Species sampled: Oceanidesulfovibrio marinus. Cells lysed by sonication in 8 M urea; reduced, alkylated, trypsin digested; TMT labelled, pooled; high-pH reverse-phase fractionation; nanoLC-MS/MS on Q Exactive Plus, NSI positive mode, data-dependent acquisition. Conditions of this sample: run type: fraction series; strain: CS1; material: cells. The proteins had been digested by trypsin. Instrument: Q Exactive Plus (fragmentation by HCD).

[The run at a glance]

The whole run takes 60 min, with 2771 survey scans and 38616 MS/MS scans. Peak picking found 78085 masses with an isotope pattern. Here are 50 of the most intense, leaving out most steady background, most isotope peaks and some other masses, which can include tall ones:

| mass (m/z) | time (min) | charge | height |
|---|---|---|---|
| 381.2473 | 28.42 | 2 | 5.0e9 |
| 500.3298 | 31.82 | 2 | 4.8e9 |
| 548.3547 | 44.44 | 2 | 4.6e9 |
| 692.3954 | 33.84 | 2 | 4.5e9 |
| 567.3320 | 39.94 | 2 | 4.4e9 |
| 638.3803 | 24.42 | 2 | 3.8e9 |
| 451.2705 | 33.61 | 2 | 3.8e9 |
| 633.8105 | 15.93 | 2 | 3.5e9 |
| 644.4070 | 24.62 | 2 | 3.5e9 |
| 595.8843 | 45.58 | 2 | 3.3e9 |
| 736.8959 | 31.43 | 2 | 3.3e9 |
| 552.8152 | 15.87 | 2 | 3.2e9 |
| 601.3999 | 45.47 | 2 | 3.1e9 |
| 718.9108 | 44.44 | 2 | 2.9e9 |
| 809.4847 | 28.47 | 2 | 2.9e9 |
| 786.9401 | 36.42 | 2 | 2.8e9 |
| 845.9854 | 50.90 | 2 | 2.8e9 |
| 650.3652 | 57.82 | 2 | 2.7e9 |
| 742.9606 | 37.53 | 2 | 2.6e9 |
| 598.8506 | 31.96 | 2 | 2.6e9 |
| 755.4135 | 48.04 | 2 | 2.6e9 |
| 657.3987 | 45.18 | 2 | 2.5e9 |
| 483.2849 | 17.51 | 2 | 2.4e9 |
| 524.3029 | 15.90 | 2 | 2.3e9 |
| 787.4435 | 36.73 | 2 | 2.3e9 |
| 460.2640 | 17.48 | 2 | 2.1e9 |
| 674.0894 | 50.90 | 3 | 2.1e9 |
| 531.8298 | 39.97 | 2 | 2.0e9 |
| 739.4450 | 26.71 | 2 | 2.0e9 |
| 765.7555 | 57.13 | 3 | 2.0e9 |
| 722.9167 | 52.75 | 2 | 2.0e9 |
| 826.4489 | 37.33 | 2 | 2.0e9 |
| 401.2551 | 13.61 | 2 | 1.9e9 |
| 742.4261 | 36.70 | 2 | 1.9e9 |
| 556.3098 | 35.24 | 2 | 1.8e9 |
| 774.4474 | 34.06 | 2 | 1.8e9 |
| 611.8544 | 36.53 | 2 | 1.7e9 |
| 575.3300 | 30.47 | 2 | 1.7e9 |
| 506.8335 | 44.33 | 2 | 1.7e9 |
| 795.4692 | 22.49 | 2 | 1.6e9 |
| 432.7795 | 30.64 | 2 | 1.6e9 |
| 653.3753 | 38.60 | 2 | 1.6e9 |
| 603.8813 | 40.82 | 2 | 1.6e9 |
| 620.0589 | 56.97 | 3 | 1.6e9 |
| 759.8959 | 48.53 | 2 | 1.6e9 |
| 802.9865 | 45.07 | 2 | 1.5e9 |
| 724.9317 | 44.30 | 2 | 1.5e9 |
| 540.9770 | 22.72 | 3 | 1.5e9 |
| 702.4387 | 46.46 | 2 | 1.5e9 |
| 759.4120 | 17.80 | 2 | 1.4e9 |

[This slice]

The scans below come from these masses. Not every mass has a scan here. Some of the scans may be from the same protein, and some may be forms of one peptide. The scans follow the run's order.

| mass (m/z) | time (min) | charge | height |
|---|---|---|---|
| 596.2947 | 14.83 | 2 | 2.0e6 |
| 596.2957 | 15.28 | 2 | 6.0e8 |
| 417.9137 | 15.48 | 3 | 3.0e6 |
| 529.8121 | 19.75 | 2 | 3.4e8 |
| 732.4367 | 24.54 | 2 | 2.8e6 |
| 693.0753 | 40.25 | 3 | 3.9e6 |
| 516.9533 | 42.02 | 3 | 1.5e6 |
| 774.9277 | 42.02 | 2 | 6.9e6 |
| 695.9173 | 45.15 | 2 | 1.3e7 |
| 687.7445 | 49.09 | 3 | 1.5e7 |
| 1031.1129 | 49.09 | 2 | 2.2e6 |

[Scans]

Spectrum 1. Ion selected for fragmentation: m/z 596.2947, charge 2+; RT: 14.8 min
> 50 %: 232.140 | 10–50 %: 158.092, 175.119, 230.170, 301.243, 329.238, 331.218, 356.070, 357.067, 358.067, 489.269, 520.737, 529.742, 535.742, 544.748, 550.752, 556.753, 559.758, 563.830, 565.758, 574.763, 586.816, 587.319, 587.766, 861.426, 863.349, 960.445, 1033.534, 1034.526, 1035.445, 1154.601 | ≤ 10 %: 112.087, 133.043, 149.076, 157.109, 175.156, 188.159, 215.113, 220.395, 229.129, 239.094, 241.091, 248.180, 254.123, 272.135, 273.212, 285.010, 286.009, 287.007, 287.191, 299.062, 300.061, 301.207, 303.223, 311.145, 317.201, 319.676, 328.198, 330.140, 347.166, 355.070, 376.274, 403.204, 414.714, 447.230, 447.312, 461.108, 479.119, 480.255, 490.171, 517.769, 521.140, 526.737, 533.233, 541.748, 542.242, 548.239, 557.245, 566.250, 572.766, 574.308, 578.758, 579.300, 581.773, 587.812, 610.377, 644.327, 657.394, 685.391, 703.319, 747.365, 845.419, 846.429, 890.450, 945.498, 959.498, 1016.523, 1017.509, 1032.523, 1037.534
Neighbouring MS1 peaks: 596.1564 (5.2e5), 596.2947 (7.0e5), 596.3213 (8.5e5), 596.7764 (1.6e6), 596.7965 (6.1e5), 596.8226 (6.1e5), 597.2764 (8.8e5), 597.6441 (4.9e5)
Proposed sequence: [+229.1629]-VC[+57.0215]PVC[+57.0215]DGR, high
From: Alpha-hydroxy-acid oxidizing protein (DQK91_06525, A0A6P1ZI89)
Peaks accounted for:
y2	232.140
intact tag	230.170
y1	175.119
b6	960.445
b2	489.269
b1	329.238
y7	863.349
y1-NH3	158.092
a1	301.243
b4	685.391
imm. R-NH3	112.087
y6	703.319
y2-NH3	215.113
y1-H2O	157.109
imm. C(cam)	133.043
y4-NH3	490.171
y3-NH3	330.140
y3	347.166
b5	845.419
a4	657.394
Likely also present: [+229.1629]-AGAAC[+57.0215]SVVAR (2+), giving b6 747.365, b7 846.429, y9 890.450, b8 945.498

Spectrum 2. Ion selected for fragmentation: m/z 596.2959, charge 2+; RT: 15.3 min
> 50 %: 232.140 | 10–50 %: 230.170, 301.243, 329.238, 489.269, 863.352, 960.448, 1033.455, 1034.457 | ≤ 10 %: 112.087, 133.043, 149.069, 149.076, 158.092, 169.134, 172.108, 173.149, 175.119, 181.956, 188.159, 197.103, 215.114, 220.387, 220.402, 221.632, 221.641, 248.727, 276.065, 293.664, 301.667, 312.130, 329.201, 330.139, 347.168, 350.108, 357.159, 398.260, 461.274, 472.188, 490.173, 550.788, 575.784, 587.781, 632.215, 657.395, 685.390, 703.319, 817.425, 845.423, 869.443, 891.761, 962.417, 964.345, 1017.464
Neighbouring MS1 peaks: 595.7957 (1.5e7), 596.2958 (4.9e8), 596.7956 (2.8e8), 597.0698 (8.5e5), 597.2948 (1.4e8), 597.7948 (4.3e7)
The same precursor as scan 1. Shared peaks include scan 1's b4, b5, b6, y1, y2, y3, y6 and y7.
Proposed sequence: [+229.1629]-VC[+57.0215]PVC[+57.0215]DGR, high
From: Alpha-hydroxy-acid oxidizing protein (DQK91_06525, A0A6P1ZI89)
Peaks accounted for:
y2	232.140
b6	960.448
b2	489.269
b1	329.238
intact tag	230.170
y7	863.352
a1	301.243
b4	685.390
y6	703.319
y1	175.119
y2-NH3	215.114
y1-NH3	158.092
a2	461.274
imm. R-NH3	112.087
y3-NH3	330.139
imm. C(cam)	133.043
internal C[+57.0215]D	276.065
p-NH3++	587.781
b5	845.423
a4	657.395
b7	1017.464
internal PVC[+57.0215]D	472.188
internal C[+57.0215]PV	357.159
a5	817.425
y3	347.168
y4-NH3	490.173

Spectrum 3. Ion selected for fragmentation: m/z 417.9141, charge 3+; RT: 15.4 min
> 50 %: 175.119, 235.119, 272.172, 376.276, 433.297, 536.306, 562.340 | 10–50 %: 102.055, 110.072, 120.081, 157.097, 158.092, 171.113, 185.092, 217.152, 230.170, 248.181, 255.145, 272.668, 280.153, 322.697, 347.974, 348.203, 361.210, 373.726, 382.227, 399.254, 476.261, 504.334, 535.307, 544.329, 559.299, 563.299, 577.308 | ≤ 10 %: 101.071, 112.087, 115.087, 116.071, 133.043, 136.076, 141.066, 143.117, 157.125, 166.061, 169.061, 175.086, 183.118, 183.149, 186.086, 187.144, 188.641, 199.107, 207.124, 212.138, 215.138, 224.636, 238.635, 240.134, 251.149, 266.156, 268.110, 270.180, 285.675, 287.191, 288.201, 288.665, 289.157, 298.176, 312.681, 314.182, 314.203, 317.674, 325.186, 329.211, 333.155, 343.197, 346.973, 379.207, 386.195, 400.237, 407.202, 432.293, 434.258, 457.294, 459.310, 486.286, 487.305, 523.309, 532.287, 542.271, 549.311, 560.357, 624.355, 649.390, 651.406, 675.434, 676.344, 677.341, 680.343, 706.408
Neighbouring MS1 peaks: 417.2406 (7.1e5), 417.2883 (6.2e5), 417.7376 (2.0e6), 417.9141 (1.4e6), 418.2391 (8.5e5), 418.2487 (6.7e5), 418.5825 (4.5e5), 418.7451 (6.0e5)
Proposed sequence: PHLQTIEGK[+229.1629], high
From: 6,7-dimethyl-8-ribityllumazine synthase (ribH, A0ABX6NGA3)
Peaks accounted for:
y3	562.340
y2	433.297
y1	376.276
b2	235.119
intact tag	230.170
b5-H2O	559.299
b5	577.308
y3-H2O	544.329
b4	476.261
imm. E	102.055
imm. H	110.072
b5-H2O++	280.153
y3-H2O++	272.668
b3	348.203
y2++	217.152
y4-H2O++	329.211
b4++	238.635
b5++	289.157
imm. Q	101.071
internal HLQ	379.207
a5	549.311
internal LQT-H2O	325.186
a2	207.124
y1++	188.641
internal LQT	343.197

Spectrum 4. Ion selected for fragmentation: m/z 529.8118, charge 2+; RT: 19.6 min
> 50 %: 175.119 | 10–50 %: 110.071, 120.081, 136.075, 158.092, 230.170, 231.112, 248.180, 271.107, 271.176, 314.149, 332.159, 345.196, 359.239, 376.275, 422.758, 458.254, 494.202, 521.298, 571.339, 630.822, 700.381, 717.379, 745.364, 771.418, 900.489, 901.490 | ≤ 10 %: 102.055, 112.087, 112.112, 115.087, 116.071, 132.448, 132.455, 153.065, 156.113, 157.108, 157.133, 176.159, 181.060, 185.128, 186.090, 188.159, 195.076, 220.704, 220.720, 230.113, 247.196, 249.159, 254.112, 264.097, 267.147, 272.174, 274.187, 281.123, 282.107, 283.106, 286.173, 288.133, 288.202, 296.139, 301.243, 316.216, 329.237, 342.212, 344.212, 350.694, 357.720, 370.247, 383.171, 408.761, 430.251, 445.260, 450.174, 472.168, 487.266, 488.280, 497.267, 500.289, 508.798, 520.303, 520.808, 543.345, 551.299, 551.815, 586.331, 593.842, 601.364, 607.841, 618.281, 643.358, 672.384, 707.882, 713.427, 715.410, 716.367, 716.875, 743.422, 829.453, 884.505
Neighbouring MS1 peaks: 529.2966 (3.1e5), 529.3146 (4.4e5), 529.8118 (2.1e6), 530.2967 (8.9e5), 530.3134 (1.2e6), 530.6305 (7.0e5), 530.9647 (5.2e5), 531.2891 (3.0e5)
Proposed sequence: [+229.1629]-NNIEALR, high
From: Alpha-hydroxy-acid oxidizing protein (DQK91_06525, A0A6P1ZI89)
Peaks accounted for:
y1	175.119
intact tag	230.170
b5	771.418
b4	700.381
y3	359.239
y1-NH3	158.092
p-NH3++	521.298
y2-NH3	271.176
b2	458.254
b3	571.339
b6	884.505
imm. R-NH3	112.087
p-H2O++	520.808
b1	344.212
y6	715.410
imm. E	102.055
y2	288.202
y5	601.364
y3-NH3	342.212
a3	543.345
a4	672.384
y4	488.280
a1	316.216
y1-H2O	157.108
a5	743.422

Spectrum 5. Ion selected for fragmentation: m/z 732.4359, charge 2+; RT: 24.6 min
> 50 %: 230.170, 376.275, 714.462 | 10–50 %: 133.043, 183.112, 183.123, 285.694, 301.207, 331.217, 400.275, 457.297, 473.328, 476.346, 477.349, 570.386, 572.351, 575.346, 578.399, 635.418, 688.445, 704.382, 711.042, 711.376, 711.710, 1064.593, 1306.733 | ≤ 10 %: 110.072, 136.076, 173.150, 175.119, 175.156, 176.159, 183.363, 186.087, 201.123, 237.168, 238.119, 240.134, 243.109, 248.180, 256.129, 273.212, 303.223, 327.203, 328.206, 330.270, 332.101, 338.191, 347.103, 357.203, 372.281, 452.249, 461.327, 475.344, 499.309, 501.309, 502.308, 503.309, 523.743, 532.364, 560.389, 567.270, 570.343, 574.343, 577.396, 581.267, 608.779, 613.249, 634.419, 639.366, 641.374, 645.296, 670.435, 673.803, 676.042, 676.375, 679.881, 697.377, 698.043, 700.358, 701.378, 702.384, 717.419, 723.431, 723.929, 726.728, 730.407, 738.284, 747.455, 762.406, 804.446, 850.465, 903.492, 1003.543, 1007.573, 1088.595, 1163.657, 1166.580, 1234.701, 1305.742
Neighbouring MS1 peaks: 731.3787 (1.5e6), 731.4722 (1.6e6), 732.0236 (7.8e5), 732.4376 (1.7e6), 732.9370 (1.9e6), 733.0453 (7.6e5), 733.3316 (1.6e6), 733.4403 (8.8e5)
Proposed sequence: [+229.1629]-AVGPYSQGVK[+229.1629], medium
Peaks accounted for:
y1	376.275
intact tag	230.170
b2	400.275
b1	301.207
y8	1064.593
b3	457.297
a1	273.212
y3	532.364
y2	475.344
a2	372.281
y9	1163.657
y7	1007.573
y5	747.455
imm. Y	136.076
p-H2O++ isotope	723.929
p-H2O++	723.431
b9	1088.595
b5	717.419
b6	804.446

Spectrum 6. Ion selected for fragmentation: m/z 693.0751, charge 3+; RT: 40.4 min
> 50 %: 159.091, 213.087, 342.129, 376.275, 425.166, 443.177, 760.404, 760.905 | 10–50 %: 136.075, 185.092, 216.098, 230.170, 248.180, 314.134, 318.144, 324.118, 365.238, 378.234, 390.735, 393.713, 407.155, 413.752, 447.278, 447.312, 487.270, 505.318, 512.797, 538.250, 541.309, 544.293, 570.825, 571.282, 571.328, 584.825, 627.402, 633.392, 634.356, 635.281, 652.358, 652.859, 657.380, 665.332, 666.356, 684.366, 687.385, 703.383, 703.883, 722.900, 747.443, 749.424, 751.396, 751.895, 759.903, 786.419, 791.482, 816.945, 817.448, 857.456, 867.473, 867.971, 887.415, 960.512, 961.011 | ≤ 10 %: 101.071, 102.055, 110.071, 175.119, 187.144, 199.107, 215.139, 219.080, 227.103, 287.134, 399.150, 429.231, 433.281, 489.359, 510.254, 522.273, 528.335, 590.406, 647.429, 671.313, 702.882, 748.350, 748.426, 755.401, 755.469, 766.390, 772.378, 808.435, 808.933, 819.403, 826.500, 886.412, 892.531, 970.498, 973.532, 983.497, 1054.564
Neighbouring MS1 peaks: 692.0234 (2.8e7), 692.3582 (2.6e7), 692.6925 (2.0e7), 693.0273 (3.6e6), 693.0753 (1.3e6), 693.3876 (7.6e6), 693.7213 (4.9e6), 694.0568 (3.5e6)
Proposed sequence: [+229.1629]-GQLVQAM[+15.9949]VLTGSGTIK[+229.1629], fairly high
From: Alpha-hydroxy-acid oxidizing protein (DQK91_06525, A0A6P1ZI89)
Peaks accounted for:
y1	376.275
intact tag	230.170
y6	791.482
b4	627.402
y7	892.531
y2	489.359
y4	647.429
b7	973.532
b5	755.469
b6	826.500
y3	590.406
b3	528.335
imm. Q	101.071

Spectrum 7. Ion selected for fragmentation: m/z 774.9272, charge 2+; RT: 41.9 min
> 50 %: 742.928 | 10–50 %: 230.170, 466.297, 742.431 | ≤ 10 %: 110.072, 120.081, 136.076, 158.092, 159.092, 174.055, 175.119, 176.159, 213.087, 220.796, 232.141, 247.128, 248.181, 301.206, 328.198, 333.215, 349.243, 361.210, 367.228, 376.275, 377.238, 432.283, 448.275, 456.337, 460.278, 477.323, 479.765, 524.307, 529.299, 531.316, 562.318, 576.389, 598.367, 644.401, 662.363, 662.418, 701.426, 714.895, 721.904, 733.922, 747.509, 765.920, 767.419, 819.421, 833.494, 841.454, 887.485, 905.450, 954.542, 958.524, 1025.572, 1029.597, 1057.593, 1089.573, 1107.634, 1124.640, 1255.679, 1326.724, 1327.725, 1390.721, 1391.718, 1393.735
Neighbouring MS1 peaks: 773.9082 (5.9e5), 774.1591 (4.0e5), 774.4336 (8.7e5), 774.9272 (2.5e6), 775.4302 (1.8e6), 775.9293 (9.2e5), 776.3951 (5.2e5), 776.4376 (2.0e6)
Proposed sequence: [+229.1629]-MVALGADAVM[+15.9949]IGR, high
From: Alpha-hydroxy-acid oxidizing protein (DQK91_06525, A0A6P1ZI89)
Peaks accounted for:
p-CH4SO++	742.928
intact tag	230.170
b1	361.210
b2	460.278
b3	531.316
y6-CH4SO	598.367
b7	887.485
y1	175.119
b4	644.401
y11-CH4SO	1025.572
a1	333.215
y6	662.363
p-H2O++	765.920
y9-CH4SO	841.454
y12-CH4SO	1124.640
b9	1057.593
b8	958.524
a2	432.283
y11	1089.573
y9	905.450
y10-CH4SO	954.542
a9	1029.597
y2	232.141
b5	701.426
y1-NH3	158.092
y3-NH3	328.198

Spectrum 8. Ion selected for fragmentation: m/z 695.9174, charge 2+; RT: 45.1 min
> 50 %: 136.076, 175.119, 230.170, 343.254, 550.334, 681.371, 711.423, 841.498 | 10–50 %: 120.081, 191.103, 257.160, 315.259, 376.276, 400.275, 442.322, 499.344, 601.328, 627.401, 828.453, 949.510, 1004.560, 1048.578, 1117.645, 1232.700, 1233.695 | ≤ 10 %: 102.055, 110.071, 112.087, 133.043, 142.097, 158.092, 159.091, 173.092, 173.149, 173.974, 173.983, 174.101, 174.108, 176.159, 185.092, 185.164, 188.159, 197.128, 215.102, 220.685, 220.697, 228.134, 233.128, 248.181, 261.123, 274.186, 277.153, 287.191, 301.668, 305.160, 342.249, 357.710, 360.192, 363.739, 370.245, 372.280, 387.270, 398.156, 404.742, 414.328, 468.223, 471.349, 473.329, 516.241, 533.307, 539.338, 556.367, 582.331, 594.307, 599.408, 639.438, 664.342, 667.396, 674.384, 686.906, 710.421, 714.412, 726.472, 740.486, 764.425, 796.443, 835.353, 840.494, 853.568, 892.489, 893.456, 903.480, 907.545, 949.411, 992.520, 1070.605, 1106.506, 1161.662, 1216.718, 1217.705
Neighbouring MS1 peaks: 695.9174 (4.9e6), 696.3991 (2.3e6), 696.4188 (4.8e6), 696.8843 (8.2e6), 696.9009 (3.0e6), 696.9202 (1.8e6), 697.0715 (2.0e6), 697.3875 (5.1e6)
Proposed sequence: [+229.1629]-LVGGAVDYLVR, high
From: 6,7-dimethyl-8-ribityllumazine synthase (ribH, A0ABX6NGA3)
Peaks accounted for:
y4	550.334
intact tag	230.170
y1	175.119
b7	841.498
b1	343.254
imm. Y	136.076
y10	1048.578
b3	499.344
b2	442.322
a1	315.259
y9	949.510
b5	627.401
b8	1004.560
y2-NH3	257.160
b9	1117.645
b10	1216.718
b6	726.472
y1-NH3	158.092
a5	599.408
a3	471.349
y3-NH3	370.245
a2	414.328
p-H2O++	686.906
b4	556.367
y3	387.270
y8	892.489
y2	274.186
internal VD	215.102
imm. R-NH3	112.087
internal YL	277.153
internal GAV	228.134
y4-NH3	533.307
y6	764.425

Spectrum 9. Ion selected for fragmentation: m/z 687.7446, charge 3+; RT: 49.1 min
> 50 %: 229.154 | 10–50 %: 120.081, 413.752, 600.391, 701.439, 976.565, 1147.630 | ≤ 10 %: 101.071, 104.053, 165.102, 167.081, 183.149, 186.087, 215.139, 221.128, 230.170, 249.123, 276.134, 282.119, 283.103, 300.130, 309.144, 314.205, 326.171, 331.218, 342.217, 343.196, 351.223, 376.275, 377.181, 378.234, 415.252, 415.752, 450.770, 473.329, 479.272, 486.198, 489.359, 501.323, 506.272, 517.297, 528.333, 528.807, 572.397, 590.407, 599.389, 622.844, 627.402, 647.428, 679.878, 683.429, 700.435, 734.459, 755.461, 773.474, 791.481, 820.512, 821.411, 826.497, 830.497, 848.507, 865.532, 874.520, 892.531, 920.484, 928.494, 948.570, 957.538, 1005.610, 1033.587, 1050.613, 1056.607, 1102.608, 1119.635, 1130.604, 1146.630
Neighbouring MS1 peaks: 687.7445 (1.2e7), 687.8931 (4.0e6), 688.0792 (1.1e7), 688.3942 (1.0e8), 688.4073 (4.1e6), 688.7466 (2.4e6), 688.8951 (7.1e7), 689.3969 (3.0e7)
Compared with scan 6, the neutral mass is about 15.99 Da lighter. The peaks in common include that scan's b5, b6, y1, y2, y3, y4, y6 and y7. Moved by the same mass: that scan's b7 to 957.538.
Proposed sequence: [+229.1629]-GQLVQAMVLTGSGTIK[+229.1629], fairly high
From: Alpha-hydroxy-acid oxidizing protein (DQK91_06525, A0A6P1ZI89)
Peaks accounted for:
y1	376.275
b6	826.497
b7	957.538
y6	791.481
y2	489.359
imm. M	104.053
y4	647.428
y7	892.531
y5	734.459
b4	627.402
b8	1056.607
imm. Q	101.071
b5	755.461
intact tag	230.170
y6-H2O	773.474
y3	590.407
y3-H2O	572.397
b3	528.333
b2	415.252
y8	1005.610
y7-H2O	874.520
Likely also present: [+229.1629]-GAIEGVDGLVVVSEPSFR (3+), giving y4 506.272, y7 821.411, y8 920.484, b8 928.494

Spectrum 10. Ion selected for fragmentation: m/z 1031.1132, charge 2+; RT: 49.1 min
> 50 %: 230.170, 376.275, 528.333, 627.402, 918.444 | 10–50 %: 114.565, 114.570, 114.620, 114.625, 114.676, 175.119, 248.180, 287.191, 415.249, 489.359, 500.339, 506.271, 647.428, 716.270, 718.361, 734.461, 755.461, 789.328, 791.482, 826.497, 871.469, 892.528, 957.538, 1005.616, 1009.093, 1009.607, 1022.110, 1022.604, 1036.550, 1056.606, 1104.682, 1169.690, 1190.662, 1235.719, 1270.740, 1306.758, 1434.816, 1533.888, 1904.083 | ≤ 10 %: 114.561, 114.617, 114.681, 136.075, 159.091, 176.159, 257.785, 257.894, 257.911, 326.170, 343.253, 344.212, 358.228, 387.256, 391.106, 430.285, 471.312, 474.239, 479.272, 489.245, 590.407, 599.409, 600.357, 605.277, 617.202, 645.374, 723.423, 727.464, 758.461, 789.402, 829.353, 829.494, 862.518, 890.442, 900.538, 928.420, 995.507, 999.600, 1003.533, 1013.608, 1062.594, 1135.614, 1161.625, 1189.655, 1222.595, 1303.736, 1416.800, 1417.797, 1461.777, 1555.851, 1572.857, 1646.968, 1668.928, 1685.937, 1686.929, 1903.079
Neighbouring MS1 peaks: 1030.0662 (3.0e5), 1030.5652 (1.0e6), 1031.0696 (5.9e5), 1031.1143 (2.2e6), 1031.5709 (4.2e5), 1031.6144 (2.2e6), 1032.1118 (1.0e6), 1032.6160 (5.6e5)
Same neutral mass as scan 9, at another charge and at about the same time. The peaks in common include that scan's y1, y2, y3, y4, y5, y6, y7 and y8.
Proposed sequence: [+229.1629]-GQLVQAMVLTGSGTIK[+229.1629], high
From: Alpha-hydroxy-acid oxidizing protein (DQK91_06525, A0A6P1ZI89)
Peaks accounted for:
y1	376.275
b4	627.402
intact tag	230.170
b3	528.333
b5	755.461
y7	892.528
y8	1005.616
b2	415.249
b6	826.497
b7	957.538
b8	1056.606
y6	791.482
p-NH3++	1022.604
b9	1169.690
p-H2O++	1022.110
y12	1434.816
y9	1104.682
y2	489.359
y11	1306.758
y10	1235.719
y4	647.428
b1	287.191
y5	734.461
b10	1270.740
a3	500.339
y13	1533.888
a4	599.409
y3	590.407
a2	387.256
b14	1572.857
y12-NH3	1417.797
y14	1646.968
b15 isotope	1686.929
a5	727.464
y11-NH3++	645.374
b15	1685.937
b15-NH3	1668.928
y12-H2O	1416.800
Likely also present: [+229.1629]-GAIEGVDGLVVVSEPSFR (2+), giving y1 175.119, b2 358.228, b3 471.312, y4 506.271, b4 600.357, b7 871.469, y11 1189.655

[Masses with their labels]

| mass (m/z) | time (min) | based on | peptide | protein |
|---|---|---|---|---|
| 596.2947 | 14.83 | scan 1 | [+229.1629]-VC[+57.0215]PVC[+57.0215]DGR | Alpha-hydroxy-acid oxidizing protein (A0A6P1ZI89) |
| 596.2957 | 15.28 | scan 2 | [+229.1629]-VC[+57.0215]PVC[+57.0215]DGR | Alpha-hydroxy-acid oxidizing protein (A0A6P1ZI89) |
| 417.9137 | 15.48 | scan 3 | PHLQTIEGK[+229.1629] | ribH |
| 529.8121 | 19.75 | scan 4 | [+229.1629]-NNIEALR | Alpha-hydroxy-acid oxidizing protein (A0A6P1ZI89) |
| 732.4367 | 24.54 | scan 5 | [+229.1629]-AVGPYSQGVK[+229.1629] (uncertain) | - |
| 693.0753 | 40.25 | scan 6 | [+229.1629]-GQLVQAM[+15.9949]VLTGSGTIK[+229.1629] | Alpha-hydroxy-acid oxidizing protein (A0A6P1ZI89) |
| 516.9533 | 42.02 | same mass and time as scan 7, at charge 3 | [+229.1629]-MVALGADAVM[+15.9949]IGR | Alpha-hydroxy-acid oxidizing protein (A0A6P1ZI89) |
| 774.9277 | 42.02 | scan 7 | [+229.1629]-MVALGADAVM[+15.9949]IGR | Alpha-hydroxy-acid oxidizing protein (A0A6P1ZI89) |
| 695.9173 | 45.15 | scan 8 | [+229.1629]-LVGGAVDYLVR | ribH |
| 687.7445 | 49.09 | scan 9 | [+229.1629]-GQLVQAMVLTGSGTIK[+229.1629] | Alpha-hydroxy-acid oxidizing protein (A0A6P1ZI89) |
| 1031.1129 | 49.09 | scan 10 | [+229.1629]-GQLVQAMVLTGSGTIK[+229.1629] | Alpha-hydroxy-acid oxidizing protein (A0A6P1ZI89) |

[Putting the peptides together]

- Scans 1, 2, 4, 6, 7, 9 and 10: 4 peptides of Alpha-hydroxy-acid oxidizing protein (DQK91_06525, A0A6P1ZI89). These scans cover residues 18-25, 45-51, 280-292 and 315-330 of its 342 residues.
- Scans 3 and 8: 2 peptides of 6,7-dimethyl-8-ribityllumazine synthase (ribH, A0ABX6NGA3). These scans cover residues 2-10 and 33-43 of its 156 residues.